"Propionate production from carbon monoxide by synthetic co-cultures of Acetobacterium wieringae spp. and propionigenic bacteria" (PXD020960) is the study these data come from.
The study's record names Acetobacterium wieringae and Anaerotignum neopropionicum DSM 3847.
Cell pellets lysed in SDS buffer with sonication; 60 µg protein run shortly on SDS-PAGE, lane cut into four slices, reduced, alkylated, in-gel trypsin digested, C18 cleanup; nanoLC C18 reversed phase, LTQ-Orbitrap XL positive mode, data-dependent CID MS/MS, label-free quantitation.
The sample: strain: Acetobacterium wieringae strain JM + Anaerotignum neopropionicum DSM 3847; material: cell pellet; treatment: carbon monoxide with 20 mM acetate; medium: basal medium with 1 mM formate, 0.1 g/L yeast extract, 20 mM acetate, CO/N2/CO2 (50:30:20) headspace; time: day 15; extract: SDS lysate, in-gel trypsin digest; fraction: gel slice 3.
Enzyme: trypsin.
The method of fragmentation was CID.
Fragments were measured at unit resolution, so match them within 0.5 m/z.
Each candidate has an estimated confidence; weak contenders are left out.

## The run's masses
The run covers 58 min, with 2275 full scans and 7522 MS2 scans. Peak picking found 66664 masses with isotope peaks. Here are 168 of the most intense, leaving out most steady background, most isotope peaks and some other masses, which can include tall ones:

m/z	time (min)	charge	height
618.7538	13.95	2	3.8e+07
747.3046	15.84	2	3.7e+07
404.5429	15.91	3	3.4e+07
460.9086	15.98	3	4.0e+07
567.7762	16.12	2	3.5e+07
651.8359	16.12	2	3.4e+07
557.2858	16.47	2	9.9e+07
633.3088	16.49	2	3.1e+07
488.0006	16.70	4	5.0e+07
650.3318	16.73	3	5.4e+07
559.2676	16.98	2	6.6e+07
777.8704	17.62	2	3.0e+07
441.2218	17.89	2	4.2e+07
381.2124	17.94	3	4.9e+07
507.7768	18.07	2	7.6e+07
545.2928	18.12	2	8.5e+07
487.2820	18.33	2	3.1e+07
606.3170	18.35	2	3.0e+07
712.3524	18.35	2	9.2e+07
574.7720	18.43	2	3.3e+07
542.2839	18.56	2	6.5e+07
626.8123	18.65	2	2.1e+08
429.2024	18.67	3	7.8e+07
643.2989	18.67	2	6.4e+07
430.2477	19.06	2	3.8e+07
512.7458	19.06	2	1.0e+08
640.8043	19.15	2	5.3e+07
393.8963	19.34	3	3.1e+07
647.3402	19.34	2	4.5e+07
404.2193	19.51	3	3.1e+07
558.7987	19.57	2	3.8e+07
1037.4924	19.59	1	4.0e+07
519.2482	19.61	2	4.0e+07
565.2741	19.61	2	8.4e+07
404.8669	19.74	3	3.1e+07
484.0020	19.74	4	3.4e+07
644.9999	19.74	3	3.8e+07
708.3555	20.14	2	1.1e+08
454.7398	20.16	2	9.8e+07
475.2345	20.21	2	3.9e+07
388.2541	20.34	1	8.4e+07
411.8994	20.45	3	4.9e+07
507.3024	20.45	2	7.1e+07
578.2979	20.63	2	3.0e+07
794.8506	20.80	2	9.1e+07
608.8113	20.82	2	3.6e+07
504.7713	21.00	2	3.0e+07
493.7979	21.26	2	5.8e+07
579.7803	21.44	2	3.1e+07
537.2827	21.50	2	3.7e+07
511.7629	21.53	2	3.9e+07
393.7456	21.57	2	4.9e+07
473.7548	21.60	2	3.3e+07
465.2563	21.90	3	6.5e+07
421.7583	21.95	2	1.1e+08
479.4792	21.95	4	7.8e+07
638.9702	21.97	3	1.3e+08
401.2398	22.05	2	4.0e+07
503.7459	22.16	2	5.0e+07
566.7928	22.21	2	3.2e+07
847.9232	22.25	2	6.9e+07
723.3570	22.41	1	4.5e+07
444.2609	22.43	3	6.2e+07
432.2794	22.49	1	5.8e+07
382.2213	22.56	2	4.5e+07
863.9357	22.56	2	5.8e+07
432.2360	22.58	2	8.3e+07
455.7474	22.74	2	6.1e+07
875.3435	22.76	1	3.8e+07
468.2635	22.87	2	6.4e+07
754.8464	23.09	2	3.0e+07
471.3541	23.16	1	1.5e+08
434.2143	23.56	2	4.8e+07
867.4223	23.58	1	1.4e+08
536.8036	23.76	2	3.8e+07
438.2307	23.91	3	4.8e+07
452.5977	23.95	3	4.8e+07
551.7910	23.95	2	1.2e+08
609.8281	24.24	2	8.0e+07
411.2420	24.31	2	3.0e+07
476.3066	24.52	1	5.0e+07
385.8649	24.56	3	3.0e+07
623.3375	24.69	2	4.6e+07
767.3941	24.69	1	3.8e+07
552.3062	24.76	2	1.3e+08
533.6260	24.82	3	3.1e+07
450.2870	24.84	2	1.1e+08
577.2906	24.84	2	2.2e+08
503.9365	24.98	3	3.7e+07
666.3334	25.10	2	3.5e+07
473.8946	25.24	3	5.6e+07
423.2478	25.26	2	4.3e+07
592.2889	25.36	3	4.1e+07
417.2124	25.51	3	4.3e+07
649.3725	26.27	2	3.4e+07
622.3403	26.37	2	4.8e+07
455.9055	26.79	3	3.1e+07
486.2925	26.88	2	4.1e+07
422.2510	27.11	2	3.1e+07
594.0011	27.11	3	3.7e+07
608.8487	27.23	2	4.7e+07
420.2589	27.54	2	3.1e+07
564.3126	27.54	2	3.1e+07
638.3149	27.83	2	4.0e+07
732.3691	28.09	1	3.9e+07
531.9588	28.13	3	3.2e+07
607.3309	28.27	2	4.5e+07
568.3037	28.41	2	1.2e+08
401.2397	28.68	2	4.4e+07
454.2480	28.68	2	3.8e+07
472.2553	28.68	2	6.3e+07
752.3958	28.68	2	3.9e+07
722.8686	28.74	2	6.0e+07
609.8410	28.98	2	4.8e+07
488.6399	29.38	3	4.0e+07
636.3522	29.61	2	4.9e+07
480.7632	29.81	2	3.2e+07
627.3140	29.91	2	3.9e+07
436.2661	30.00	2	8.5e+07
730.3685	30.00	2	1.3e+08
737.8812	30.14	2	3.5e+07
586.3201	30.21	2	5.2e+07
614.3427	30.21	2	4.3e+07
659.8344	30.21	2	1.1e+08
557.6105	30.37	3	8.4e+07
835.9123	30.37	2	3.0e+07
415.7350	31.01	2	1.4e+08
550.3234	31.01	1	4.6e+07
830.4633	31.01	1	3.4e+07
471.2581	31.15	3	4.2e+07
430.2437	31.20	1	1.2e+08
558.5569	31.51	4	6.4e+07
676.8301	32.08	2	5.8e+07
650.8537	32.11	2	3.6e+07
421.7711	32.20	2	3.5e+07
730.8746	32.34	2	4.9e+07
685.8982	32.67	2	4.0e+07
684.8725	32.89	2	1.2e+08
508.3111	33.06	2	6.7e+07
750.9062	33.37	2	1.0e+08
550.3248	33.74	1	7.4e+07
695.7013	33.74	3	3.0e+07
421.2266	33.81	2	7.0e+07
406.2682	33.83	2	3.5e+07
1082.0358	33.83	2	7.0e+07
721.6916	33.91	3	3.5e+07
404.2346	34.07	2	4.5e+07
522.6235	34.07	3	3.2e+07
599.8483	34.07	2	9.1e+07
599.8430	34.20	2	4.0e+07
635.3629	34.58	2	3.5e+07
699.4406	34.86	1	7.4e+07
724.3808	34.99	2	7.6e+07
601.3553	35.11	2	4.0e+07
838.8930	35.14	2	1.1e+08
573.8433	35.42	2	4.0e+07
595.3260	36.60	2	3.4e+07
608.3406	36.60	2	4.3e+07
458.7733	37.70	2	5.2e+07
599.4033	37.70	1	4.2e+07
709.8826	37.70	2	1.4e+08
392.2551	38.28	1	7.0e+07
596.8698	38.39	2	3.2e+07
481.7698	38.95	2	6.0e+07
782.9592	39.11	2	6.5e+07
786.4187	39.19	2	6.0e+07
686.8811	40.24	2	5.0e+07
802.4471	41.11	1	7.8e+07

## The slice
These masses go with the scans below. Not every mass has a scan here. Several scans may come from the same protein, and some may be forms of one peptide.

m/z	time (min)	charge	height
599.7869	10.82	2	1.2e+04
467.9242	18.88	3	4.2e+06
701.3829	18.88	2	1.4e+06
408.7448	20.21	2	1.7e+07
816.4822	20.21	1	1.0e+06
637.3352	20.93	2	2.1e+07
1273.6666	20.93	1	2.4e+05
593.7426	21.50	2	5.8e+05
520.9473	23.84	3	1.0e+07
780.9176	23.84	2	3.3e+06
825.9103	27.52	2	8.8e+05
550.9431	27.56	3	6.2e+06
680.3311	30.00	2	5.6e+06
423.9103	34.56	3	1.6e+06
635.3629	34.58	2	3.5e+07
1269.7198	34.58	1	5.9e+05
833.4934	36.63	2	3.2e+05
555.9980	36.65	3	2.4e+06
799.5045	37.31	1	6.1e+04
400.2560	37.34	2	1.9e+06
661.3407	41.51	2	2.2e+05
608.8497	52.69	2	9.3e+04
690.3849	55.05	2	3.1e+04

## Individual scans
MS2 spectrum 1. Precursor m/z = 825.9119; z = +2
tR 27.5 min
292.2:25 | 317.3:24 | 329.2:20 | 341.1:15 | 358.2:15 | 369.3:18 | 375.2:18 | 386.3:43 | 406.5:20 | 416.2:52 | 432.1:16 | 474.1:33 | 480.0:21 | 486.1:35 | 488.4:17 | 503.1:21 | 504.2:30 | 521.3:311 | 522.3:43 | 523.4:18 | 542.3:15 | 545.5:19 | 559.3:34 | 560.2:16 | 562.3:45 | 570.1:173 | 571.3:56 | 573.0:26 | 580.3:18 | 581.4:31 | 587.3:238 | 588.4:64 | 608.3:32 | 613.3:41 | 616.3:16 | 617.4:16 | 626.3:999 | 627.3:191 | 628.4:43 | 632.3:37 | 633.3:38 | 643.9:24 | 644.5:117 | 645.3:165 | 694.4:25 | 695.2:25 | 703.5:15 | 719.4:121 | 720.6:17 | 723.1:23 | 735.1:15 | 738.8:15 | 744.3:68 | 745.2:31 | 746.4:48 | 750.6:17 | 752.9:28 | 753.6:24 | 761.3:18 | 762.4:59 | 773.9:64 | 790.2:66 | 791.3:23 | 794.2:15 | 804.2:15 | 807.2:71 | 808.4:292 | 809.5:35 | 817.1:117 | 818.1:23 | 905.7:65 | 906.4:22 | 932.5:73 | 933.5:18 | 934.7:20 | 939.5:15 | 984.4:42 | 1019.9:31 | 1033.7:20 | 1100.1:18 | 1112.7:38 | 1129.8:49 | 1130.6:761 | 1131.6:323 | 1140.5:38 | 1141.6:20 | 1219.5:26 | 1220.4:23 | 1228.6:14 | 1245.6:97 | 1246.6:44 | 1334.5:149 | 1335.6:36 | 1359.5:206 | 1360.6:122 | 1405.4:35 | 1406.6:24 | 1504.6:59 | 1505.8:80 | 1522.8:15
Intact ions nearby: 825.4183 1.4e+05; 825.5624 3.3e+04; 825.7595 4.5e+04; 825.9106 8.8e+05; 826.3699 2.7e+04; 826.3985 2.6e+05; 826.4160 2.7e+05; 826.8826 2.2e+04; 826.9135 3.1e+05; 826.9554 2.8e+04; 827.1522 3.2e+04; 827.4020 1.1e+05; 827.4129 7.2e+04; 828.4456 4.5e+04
Ranking: {"YKNDPQWSSLDAVK": "99%"}
Source protein: Fe(3+)-citrate-binding protein YfmC (yfmC_2, A0A136WB60, Anaerotignum neopropionicum)
Peak assignments:
317.3	y3
632.3	y6
719.4	y7
905.7	y8
1130.6	y10
1245.6	y11
1359.5	y12
292.2	b2
521.3	b4
746.4	b6
932.5	b7
1219.5	b10
1334.5	b11
1504.6	b13
1112.7	y10-18
504.2	b4-17
817.1	prec-18(2+)
522.3	b4 M+1
720.6	y7 M+1
933.5	b7 M+1
1131.6	y10 M+1
1220.4	b10 M+1
1246.6	y11 M+1
1335.6	b11 M+1
1360.6	y12 M+1

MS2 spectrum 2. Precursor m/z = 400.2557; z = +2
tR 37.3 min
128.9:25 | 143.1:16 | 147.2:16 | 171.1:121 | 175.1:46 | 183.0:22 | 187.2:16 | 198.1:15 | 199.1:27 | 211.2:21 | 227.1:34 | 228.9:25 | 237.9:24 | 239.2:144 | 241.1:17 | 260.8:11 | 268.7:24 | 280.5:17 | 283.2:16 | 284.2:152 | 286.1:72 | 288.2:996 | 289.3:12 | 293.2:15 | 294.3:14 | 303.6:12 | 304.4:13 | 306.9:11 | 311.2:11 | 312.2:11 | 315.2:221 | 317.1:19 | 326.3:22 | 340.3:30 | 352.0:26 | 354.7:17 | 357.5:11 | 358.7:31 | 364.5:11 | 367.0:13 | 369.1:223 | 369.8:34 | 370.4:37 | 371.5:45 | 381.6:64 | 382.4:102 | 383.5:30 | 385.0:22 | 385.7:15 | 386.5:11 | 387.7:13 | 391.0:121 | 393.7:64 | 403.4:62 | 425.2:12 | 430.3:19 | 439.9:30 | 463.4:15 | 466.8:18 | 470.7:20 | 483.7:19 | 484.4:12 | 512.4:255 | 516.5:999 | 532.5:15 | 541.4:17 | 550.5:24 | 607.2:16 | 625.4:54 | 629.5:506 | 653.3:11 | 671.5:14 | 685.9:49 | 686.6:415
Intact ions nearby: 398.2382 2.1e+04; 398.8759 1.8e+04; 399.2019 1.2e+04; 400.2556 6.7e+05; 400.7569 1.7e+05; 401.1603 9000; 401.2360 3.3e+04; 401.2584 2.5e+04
Ranking: {"LGLIDLR": "99%"}
Source protein: ABC transporter ATP-binding protein (lptB_1, A0A1F2PGZ7, Acetobacterium wieringae)
Peak assignments:
175.1	y1
288.2	y2
403.4	y3
516.5	y4
629.5	y5
315.2	y5(2+)
686.6	y6
171.1	b2
284.2	b3
512.4	b5
625.4	b6
391.0	prec-18(2+)

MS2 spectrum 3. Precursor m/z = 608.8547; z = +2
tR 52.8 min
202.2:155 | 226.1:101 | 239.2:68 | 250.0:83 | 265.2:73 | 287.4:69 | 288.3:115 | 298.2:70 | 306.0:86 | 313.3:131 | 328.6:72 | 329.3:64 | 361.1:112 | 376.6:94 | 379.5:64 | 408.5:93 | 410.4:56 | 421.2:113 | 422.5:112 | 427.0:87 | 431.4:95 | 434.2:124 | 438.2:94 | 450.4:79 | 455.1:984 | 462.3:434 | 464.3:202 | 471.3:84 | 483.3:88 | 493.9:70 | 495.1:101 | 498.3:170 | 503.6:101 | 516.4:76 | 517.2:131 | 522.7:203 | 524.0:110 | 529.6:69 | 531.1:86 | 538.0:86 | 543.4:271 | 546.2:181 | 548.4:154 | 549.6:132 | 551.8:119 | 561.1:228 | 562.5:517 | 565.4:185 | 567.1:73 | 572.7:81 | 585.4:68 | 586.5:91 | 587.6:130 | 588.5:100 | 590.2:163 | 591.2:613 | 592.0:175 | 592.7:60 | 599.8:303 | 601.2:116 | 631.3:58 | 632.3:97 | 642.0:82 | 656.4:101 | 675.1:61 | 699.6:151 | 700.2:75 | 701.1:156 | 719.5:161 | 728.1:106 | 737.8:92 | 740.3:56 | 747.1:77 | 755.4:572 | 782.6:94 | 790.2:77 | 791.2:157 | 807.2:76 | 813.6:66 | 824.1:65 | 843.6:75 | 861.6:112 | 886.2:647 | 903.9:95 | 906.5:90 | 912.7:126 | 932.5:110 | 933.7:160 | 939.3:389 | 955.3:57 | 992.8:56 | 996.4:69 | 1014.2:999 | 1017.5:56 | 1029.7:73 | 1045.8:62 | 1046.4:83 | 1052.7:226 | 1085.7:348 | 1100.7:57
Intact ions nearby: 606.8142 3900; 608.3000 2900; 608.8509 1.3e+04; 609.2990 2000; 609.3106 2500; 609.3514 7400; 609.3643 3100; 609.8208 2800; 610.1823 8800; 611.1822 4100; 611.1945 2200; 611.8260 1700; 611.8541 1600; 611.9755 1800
Ranking: {"VLALTSAVMQAL": "99%"}
Source protein: Fe(3+)-citrate-binding protein YfmC (yfmC_2, A0A136WB60, Anaerotignum neopropionicum)
Peak assignments:
462.3	y4
561.1	y5
632.3	y6
719.5	y7
933.7	y9
498.3	b5
585.4	b6
656.4	b7
755.4	b8
1085.7	b11
1100.7	y11-17
599.8	prec-18(2+)

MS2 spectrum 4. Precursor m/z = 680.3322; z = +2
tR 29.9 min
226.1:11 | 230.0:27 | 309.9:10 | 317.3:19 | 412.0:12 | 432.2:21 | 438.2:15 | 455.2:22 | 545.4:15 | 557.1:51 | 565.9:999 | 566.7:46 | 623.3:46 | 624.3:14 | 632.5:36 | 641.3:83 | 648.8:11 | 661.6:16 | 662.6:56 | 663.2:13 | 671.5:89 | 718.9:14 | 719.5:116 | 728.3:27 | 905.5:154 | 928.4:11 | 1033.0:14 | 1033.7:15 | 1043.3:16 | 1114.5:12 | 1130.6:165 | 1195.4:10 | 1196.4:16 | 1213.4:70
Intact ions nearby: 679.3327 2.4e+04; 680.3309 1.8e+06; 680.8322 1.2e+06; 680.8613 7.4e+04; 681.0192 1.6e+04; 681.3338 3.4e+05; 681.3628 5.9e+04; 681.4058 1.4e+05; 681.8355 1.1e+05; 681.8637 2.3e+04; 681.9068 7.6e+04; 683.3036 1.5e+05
Compared with scan 1, the neutral mass is about 291.16 Da lighter. Recurring here: that scan's y3, y6, y7, y8 and y10. Moved by the same mass: scan 1's b4 to 230.0 (b2 here), b6 to 455.2 (b4 here), b7 to 641.3 (b5 here), b13 to 1213.4 (b11 here).
Ranking: {"NDPQWSSLDAVK": "99%"}
Source protein: Fe(3+)-citrate-binding protein YfmC (yfmC_2, A0A136WB60, Anaerotignum neopropionicum)
Peak assignments:
317.3	y3
432.2	y4
545.4	y5
632.5	y6
719.5	y7
905.5	y8
1130.6	y10
565.9	y10(2+)
230.0	b2
455.2	b4
641.3	b5
728.3	b6
1114.5	b10
1213.4	b11
438.2	b4-17
671.5	prec-18(2+)

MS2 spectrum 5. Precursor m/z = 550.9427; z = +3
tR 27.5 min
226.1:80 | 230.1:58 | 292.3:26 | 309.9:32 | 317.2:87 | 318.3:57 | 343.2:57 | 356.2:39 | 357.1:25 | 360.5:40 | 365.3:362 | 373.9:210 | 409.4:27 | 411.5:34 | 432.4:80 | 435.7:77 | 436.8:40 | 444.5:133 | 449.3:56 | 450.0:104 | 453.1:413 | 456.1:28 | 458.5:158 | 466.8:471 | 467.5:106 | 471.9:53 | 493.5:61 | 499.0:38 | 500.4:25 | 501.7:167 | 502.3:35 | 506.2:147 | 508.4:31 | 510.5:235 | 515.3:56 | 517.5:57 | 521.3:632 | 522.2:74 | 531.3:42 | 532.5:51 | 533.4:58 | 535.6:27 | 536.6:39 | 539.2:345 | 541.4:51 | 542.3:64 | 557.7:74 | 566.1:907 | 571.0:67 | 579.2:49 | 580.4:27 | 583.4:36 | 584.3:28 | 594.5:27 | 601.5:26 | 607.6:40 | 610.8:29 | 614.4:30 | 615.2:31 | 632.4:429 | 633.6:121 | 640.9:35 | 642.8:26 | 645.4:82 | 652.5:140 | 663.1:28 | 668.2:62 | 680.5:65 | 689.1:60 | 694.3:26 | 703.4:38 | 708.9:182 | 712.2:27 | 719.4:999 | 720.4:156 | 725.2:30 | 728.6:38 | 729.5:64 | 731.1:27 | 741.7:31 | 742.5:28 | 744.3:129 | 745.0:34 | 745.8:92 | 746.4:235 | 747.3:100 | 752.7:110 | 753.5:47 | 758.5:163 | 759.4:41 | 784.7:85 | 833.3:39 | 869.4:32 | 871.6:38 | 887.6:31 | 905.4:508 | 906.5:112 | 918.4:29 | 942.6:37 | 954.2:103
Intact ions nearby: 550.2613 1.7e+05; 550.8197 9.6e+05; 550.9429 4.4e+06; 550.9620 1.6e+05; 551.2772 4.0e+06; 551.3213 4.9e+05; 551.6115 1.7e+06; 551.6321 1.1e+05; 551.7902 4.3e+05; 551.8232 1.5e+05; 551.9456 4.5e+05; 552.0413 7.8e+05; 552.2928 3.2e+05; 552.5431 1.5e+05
The same neutral mass as scan 1, at another charge and at about the same time. The peaks in common include that scan's b4, b6, y3, y6, y7 and y8.
Ranking: {"YKNDPQWSSLDAVK": "99%"}
Source protein: Fe(3+)-citrate-binding protein YfmC (yfmC_2, A0A136WB60, Anaerotignum neopropionicum)
Peak assignments:
317.2	y3
632.4	y6
719.4	y7
905.4	y8
453.1	y8(2+)
566.1	y10(2+)
521.3	b4
746.4	b6
373.9	b6(2+)
466.8	b7(2+)
510.5	b8(2+)
501.7	b8-17(2+) or b8-18(2+)
522.2	b4 M+1
633.6	y6 M+1
720.4	y7 M+1
747.3	b6 M+1
906.5	y8 M+1

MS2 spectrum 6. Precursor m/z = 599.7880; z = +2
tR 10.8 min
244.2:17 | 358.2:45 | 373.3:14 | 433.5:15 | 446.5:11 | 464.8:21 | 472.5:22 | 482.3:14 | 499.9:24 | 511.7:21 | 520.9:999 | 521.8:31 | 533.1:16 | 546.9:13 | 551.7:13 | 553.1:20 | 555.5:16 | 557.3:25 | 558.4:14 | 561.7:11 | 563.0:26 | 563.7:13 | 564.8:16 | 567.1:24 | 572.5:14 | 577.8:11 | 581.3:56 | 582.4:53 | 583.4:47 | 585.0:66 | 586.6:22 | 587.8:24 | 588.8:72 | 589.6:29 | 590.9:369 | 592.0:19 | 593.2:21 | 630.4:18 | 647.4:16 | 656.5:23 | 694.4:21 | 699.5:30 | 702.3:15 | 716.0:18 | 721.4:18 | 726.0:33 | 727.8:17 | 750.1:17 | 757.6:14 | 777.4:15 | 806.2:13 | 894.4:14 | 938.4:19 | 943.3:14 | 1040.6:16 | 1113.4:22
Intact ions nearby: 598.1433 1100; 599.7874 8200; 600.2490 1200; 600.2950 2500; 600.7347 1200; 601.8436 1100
Ranking: {"GTPDEVQNNPK": "99%"}
Source protein: ABC transporter ATP-binding protein (lptB_1, A0A1F2PGZ7, Acetobacterium wieringae)
Peak assignments:
358.2	y3
699.5	y6
520.9	y9(2+)
581.3	b6-18
590.9	prec-18(2+)

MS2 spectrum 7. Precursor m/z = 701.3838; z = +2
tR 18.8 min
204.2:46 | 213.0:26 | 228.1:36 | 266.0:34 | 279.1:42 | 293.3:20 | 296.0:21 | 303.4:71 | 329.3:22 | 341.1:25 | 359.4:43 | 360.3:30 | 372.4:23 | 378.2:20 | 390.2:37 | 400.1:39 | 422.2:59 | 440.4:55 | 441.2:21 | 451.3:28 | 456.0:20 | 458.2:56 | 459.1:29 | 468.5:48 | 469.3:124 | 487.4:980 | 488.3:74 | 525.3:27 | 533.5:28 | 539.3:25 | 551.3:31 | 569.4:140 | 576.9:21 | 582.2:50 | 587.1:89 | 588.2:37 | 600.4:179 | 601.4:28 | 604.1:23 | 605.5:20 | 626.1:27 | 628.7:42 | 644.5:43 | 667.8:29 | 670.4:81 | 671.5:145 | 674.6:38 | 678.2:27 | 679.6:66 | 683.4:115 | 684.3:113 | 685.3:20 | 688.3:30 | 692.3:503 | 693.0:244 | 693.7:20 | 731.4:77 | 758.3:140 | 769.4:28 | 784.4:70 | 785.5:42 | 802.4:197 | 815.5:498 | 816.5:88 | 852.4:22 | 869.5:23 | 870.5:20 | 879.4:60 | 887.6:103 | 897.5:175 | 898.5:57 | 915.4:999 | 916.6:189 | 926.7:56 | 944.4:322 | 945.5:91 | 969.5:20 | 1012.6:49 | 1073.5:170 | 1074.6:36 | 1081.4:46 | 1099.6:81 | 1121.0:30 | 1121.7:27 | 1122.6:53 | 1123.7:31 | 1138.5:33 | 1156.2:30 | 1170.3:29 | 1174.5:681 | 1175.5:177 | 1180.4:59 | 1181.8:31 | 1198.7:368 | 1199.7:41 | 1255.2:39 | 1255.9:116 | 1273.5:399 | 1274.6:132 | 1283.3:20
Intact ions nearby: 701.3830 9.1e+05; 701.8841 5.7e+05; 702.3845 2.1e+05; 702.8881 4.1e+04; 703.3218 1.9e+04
Ranking: {"KVTEEGSALPSVGK": "99%"}
Source protein: Fe(3+)-citrate-binding protein YfmC (yfmC_2, A0A136WB60, Anaerotignum neopropionicum)
Peak assignments:
204.2	y2
303.4	y3
390.2	y4
487.4	y5
600.4	y6
671.5	y7
758.3	y8
815.5	y9
944.4	y10
1073.5	y11
1174.5	y12
1273.5	y13
228.1	b2
329.3	b3
458.2	b4
587.1	b5
731.4	b7
802.4	b8
915.4	b9
1012.6	b10
1099.6	b11
1198.7	b12
469.3	y5-18
440.4	b4-18
569.4	b5-18
784.4	b8-18
897.5	b9-18
887.6	a9
692.3	prec-18(2+)
488.3	y5 M+1
588.2	b5 M+1
601.4	y6 M+1
816.5	y9 M+1
916.6	b9 M+1
945.5	y10 M+1
1074.6	y11 M+1
1175.5	y12 M+1
1199.7	b12 M+1
1274.6	y13 M+1

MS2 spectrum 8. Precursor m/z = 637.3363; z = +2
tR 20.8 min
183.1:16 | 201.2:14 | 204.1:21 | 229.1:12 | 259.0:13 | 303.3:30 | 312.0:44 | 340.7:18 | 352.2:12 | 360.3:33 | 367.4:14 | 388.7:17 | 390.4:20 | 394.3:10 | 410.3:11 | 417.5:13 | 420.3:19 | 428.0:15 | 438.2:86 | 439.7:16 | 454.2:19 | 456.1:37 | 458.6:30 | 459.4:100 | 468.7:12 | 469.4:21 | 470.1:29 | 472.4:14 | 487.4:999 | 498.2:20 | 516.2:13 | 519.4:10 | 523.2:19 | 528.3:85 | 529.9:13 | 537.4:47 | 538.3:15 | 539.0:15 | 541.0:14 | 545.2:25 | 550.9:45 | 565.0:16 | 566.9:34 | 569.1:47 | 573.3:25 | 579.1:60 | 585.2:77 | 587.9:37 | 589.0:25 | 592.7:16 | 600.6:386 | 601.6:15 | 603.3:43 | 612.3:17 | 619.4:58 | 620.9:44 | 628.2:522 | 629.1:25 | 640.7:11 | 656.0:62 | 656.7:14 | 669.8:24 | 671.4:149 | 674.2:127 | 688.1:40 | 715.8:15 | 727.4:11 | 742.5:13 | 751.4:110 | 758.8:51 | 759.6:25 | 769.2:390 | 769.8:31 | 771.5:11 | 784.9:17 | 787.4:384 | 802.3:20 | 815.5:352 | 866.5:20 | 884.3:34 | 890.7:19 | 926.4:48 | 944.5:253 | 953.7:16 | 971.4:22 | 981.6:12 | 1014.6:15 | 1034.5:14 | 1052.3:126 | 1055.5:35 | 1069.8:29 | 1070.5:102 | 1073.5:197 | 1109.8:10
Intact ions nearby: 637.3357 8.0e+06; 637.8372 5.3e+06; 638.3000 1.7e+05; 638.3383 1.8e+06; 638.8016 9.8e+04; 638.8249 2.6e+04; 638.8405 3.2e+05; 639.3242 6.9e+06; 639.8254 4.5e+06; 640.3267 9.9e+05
Against scan 7, the neutral mass is about 128.09 Da lighter. The peaks in common include that scan's y2, y3, y5, y6, y7, y9, y10 and y11. Shifted by that mass: scan 7's b5 to 459.4 (b4 here), b7 to 603.3 (b6 here), b8 to 674.2 (b7 here), b9 to 787.4 (b8 here), b11 to 971.4 (b10 here).
Ranking: {"VTEEGSALPSVGK": "99%"}
Source protein: Fe(3+)-citrate-binding protein YfmC (yfmC_2, A0A136WB60, Anaerotignum neopropionicum)
Peak assignments:
204.1	y2
303.3	y3
487.4	y5
600.6	y6
671.4	y7
815.5	y9
944.5	y10
1073.5	y11
537.4	y11(2+)
587.9	y12(2+)
459.4	b4
603.3	b6
674.2	b7
787.4	b8
971.4	b10
1070.5	b11
469.4	y5-18
926.4	y10-18
1055.5	y11-18
528.3	y11-18(2+)
585.2	b6-18
866.5	b9-18
628.2	prec-18(2+)
601.6	y6 M+1

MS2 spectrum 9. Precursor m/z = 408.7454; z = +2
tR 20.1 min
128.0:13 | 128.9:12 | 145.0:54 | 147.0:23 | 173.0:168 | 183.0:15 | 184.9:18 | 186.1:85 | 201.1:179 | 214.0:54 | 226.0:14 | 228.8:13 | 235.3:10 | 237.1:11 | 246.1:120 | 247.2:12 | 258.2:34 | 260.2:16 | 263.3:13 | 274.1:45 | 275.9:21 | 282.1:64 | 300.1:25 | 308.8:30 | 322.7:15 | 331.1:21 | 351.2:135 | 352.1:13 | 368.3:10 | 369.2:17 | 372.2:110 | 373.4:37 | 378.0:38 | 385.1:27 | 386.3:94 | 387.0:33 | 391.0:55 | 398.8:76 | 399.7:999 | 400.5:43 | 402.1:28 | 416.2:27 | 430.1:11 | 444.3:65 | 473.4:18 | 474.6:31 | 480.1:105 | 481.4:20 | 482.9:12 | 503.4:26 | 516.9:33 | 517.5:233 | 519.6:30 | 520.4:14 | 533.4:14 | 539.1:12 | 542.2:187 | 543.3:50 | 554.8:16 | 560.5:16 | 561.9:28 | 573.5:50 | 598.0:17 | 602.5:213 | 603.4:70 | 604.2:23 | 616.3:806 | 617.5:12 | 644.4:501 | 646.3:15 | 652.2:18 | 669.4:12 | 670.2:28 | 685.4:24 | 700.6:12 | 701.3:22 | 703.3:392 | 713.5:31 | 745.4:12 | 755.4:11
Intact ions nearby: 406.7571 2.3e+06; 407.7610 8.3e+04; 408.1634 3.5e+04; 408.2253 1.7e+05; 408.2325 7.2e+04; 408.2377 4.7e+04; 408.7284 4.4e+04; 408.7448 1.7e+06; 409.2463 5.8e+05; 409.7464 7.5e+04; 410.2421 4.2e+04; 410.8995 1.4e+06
Ranking: {"ATAEAILK": "90%"}
Source protein: Fe(3+)-citrate-binding protein YfmC (yfmC_2, A0A136WB60, Anaerotignum neopropionicum)
Peak assignments:
147.0	y1
573.5	y5
644.4	y6
173.0	b2
670.2	b7
145.0	a2
399.7	prec-18(2+)

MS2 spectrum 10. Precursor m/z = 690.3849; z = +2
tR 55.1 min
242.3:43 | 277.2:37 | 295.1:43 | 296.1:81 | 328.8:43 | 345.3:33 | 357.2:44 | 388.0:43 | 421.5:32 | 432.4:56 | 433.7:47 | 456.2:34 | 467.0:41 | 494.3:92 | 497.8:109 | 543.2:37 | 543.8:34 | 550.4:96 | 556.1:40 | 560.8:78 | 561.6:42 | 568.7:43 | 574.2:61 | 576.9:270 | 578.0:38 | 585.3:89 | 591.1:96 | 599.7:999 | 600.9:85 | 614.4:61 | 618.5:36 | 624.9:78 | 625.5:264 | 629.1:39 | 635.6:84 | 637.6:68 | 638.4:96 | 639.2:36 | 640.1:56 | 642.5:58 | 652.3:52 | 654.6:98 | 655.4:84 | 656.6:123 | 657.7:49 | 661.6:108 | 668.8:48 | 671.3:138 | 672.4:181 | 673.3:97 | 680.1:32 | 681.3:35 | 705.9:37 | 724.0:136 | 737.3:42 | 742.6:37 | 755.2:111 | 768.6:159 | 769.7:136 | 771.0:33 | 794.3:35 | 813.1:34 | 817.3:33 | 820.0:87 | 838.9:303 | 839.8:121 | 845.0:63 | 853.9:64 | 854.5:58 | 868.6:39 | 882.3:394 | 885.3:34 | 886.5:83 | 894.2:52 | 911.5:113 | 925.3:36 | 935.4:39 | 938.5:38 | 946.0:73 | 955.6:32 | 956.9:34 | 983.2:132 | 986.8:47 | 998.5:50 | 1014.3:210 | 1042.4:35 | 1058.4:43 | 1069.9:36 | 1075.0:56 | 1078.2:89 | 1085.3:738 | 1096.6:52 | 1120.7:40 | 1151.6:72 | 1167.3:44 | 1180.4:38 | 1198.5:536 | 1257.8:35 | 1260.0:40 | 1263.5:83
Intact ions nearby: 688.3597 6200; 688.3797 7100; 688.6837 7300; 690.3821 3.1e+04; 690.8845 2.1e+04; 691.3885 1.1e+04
Against scan 3, the neutral mass is about 163.06 Da heavier. Recurring here: that scan's b6, b8 and b11. Moved by the same mass: scan 3's y5 to 724.0 (y6 here), y7 to 882.3 (y8 here).
Ranking: {"VLALTSAVMQALY": "99%"}
Source protein: Fe(3+)-citrate-binding protein YfmC (yfmC_2, A0A136WB60, Anaerotignum neopropionicum)
Peak assignments:
295.1	y2
724.0	y6
882.3	y8
983.2	y9
585.3	b6
755.2	b8
1014.3	b10
1085.3	b11
1198.5	b12
1263.5	y12-17
737.3	b8-18
1180.4	b12-18

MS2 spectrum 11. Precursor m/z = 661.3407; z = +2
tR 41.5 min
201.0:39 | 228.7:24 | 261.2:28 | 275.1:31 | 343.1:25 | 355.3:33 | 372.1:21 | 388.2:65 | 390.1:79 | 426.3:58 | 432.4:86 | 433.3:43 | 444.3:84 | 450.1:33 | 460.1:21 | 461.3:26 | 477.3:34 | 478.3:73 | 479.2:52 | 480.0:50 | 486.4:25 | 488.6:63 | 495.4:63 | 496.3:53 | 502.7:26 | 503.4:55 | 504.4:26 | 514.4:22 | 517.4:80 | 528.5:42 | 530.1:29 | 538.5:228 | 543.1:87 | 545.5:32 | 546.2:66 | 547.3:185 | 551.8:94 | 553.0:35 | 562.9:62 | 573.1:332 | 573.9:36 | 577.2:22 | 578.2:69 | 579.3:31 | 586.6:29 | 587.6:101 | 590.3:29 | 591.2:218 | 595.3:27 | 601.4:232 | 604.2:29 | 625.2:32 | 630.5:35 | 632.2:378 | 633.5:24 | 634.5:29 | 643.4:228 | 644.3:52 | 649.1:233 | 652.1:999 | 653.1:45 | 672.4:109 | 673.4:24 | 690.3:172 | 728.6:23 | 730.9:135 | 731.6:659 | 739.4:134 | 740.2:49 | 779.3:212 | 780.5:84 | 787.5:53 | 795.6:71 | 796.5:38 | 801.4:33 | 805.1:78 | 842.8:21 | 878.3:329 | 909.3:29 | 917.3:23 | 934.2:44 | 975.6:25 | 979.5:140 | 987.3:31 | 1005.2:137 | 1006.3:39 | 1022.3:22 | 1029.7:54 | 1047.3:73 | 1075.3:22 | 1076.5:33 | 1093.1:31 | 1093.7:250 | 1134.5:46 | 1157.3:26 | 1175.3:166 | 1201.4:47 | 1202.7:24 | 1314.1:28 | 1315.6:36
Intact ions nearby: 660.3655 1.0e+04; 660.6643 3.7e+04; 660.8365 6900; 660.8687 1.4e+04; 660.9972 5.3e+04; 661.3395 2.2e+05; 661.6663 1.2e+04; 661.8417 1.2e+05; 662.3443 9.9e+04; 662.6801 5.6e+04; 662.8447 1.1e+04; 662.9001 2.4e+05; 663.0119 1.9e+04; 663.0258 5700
Ranking: {"DINTFVDELQK": "99%"}
Source protein: Transcriptional repressor NrdR (nrdR, A0A136WJ16, Anaerotignum neopropionicum)
Peak assignments:
275.1	y2
388.2	y3
517.4	y4
632.2	y5
731.6	y6
878.3	y7
979.5	y8
1093.7	y9
547.3	y9(2+)
343.1	b3
444.3	b4
591.2	b5
690.3	b6
1047.3	b9
1175.3	b10
1076.5	y9-17
426.3	b4-18
573.1	b5-18
672.4	b6-18
917.3	b8-17
201.0	a2
652.1	prec-18(2+)

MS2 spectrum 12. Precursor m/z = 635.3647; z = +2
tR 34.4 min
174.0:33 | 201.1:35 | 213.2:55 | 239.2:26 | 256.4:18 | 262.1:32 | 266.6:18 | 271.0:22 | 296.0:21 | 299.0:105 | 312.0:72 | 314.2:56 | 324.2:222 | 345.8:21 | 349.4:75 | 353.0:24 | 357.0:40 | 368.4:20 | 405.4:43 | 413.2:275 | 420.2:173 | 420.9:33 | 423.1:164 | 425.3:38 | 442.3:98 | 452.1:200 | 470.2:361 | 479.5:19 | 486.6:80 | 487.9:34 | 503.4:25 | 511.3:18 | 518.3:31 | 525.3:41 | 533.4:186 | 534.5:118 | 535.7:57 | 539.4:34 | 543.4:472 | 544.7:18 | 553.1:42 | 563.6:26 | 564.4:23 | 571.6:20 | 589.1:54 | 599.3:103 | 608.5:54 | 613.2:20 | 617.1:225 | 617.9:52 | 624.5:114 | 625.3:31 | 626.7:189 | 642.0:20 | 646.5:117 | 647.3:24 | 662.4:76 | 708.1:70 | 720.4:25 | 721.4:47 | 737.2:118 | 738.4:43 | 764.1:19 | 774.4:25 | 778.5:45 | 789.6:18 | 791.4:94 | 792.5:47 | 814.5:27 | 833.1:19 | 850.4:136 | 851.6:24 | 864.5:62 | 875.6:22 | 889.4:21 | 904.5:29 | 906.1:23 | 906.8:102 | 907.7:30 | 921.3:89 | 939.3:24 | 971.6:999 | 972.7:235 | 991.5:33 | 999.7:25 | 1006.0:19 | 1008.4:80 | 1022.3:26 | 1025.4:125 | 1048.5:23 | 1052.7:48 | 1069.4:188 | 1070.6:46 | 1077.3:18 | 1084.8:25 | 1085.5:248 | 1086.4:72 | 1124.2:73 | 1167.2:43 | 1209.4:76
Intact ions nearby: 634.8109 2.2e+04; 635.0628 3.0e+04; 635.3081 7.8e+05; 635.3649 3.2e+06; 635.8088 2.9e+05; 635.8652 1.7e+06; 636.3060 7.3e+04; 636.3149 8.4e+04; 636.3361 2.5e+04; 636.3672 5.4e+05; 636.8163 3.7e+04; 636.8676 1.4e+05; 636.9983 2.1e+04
Ranking: {"ALNPDLIIASSR": "99%"}
Source protein: Fe(3+)-citrate-binding protein YfmC (yfmC_2, A0A136WB60, Anaerotignum neopropionicum)
Peak assignments:
262.1	y2
420.2	y4
533.4	y5
646.5	y6
971.6	y9
1085.5	y10
543.4	y10(2+)
299.0	b3
511.3	b5
624.5	b6
737.2	b7
850.4	b8
921.3	b9
720.4	b7-17
904.5	b9-17
991.5	b10-17
626.7	prec-18(2+)
625.3	b6 M+1
647.3	y6 M+1
738.4	b7 M+1
972.7	y9 M+1
1086.4	y10 M+1

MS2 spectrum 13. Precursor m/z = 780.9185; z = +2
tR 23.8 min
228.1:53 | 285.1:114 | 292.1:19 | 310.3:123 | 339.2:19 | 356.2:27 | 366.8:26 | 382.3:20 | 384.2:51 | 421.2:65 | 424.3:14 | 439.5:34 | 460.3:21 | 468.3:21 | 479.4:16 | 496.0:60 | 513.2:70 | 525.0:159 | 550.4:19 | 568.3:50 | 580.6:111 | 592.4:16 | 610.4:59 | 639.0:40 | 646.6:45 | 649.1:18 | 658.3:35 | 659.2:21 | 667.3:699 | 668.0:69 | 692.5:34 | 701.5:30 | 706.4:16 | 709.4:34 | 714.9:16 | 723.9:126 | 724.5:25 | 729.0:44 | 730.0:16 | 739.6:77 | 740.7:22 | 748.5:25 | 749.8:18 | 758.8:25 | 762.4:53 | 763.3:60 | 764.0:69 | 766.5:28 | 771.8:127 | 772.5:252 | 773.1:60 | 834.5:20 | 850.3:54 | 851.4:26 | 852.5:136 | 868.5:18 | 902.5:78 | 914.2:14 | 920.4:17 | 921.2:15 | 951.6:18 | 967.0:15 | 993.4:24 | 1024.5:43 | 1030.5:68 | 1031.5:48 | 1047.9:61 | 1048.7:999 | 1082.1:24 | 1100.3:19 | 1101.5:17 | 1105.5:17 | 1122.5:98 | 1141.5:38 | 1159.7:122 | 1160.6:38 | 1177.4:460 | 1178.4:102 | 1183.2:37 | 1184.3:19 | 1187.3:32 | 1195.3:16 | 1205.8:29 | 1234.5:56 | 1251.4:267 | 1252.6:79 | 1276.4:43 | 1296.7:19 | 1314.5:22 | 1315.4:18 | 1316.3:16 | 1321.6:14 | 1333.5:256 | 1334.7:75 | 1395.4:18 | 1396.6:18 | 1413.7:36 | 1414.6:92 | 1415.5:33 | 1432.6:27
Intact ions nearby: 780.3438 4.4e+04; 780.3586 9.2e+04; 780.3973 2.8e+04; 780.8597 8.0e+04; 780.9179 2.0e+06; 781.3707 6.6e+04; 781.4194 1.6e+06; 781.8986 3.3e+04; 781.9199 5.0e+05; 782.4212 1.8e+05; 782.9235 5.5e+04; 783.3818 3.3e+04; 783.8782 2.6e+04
Ranking: {"NIGVEPVGKVEEYK": "99%"}
Source protein: Fe(3+)-citrate-binding protein YfmC (yfmC_2, A0A136WB60, Anaerotignum neopropionicum)
Peak assignments:
310.3	y2
568.3	y4
667.3	y5
852.5	y7
1048.7	y9
525.0	y9(2+)
1177.4	y10
1333.5	y12
723.9	y13(2+)
228.1	b2
285.1	b3
384.2	b4
513.2	b5
610.4	b6
709.4	b7
766.5	b8
993.4	b10
1122.5	b11
1251.4	b12
1414.6	b13
421.2	y3-18
1030.5	y9-18
1159.7	y10-18
580.6	y10-18(2+)
496.0	b5-17
1234.5	b12-17
356.2	a4
771.8	prec-18(2+)
1178.4	y10 M+1
1252.6	b12 M+1
1415.5	b13 M+1

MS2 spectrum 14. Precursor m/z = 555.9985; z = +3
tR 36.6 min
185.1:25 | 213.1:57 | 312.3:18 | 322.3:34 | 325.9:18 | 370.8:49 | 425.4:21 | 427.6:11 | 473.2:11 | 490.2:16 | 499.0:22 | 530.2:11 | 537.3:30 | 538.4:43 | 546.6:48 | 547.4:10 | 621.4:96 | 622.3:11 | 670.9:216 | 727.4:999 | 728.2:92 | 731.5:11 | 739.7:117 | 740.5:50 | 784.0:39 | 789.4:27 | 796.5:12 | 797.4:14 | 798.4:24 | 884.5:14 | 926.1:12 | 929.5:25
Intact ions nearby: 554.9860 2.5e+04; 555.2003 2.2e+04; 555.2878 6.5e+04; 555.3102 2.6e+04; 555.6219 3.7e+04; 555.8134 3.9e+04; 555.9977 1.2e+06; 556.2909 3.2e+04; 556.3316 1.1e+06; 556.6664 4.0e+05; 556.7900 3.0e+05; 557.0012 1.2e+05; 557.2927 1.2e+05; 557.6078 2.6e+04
Ranking: {"VLLVEDEKPLAAALGK": "99%"}
Source protein: Stage 0 sporulation protein A homolog (mprA_2, A0A1F2PH64, Acetobacterium wieringae)
Peak assignments:
322.3	y7(2+)
370.8	y8(2+)
621.4	y12(2+)
670.9	y13(2+)
727.4	y14(2+)
784.0	y15(2+)
213.1	b2
425.4	b4
798.4	b7
185.1	a2

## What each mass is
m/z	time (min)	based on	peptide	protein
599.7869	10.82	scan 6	GTPDEVQNNPK	ABC transporter ATP-binding protein (A0A1F2PGZ7)
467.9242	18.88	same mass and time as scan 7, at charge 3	KVTEEGSALPSVGK	Fe(3+)-citrate-binding protein YfmC (A0A136WB60)
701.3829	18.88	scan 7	KVTEEGSALPSVGK	Fe(3+)-citrate-binding protein YfmC (A0A136WB60)
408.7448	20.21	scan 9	ATAEAILK	Fe(3+)-citrate-binding protein YfmC (A0A136WB60)
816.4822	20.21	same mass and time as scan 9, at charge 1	ATAEAILK	Fe(3+)-citrate-binding protein YfmC (A0A136WB60)
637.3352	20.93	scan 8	VTEEGSALPSVGK	Fe(3+)-citrate-binding protein YfmC (A0A136WB60)
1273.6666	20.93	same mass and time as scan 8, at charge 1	VTEEGSALPSVGK	Fe(3+)-citrate-binding protein YfmC (A0A136WB60)
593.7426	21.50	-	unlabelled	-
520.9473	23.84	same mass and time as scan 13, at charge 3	NIGVEPVGKVEEYK	Fe(3+)-citrate-binding protein YfmC (A0A136WB60)
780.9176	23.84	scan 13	NIGVEPVGKVEEYK	Fe(3+)-citrate-binding protein YfmC (A0A136WB60)
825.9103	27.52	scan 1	YKNDPQWSSLDAVK	Fe(3+)-citrate-binding protein YfmC (A0A136WB60)
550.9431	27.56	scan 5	YKNDPQWSSLDAVK	Fe(3+)-citrate-binding protein YfmC (A0A136WB60)
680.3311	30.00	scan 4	NDPQWSSLDAVK	Fe(3+)-citrate-binding protein YfmC (A0A136WB60)
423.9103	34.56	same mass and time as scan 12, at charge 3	ALNPDLIIASSR	Fe(3+)-citrate-binding protein YfmC (A0A136WB60)
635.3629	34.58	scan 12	ALNPDLIIASSR	Fe(3+)-citrate-binding protein YfmC (A0A136WB60)
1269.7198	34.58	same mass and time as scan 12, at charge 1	ALNPDLIIASSR	Fe(3+)-citrate-binding protein YfmC (A0A136WB60)
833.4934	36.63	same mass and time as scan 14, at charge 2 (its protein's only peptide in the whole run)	VLLVEDEKPLAAALGK	Stage 0 sporulation protein A homolog (A0A1F2PH64) (rests on one peptide)
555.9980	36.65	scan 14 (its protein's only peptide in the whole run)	VLLVEDEKPLAAALGK	Stage 0 sporulation protein A homolog (A0A1F2PH64) (rests on one peptide)
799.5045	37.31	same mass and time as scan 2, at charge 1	LGLIDLR	ABC transporter ATP-binding protein (A0A1F2PGZ7)
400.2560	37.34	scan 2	LGLIDLR	ABC transporter ATP-binding protein (A0A1F2PGZ7)
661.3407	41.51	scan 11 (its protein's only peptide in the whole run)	DINTFVDELQK	nrdR (rests on one peptide)
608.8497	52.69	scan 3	VLALTSAVMQAL	Fe(3+)-citrate-binding protein YfmC (A0A136WB60)
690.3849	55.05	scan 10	VLALTSAVMQALY	Fe(3+)-citrate-binding protein YfmC (A0A136WB60)

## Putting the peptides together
- Scans 1, 3, 4, 5, 7, 8, 9, 10, 12 and 13: 9 peptides of Fe(3+)-citrate-binding protein YfmC (yfmC_2, A0A136WB60, Anaerotignum neopropionicum). These scans cover residues 73-112, 123-134, 285-298 and 322-329 of its 332 residues.
- Scans 2 and 6: 2 peptides of ABC transporter ATP-binding protein (lptB_1, A0A1F2PGZ7, Acetobacterium wieringae). These scans cover residues 148-154 and 243-253 of its 267 residues.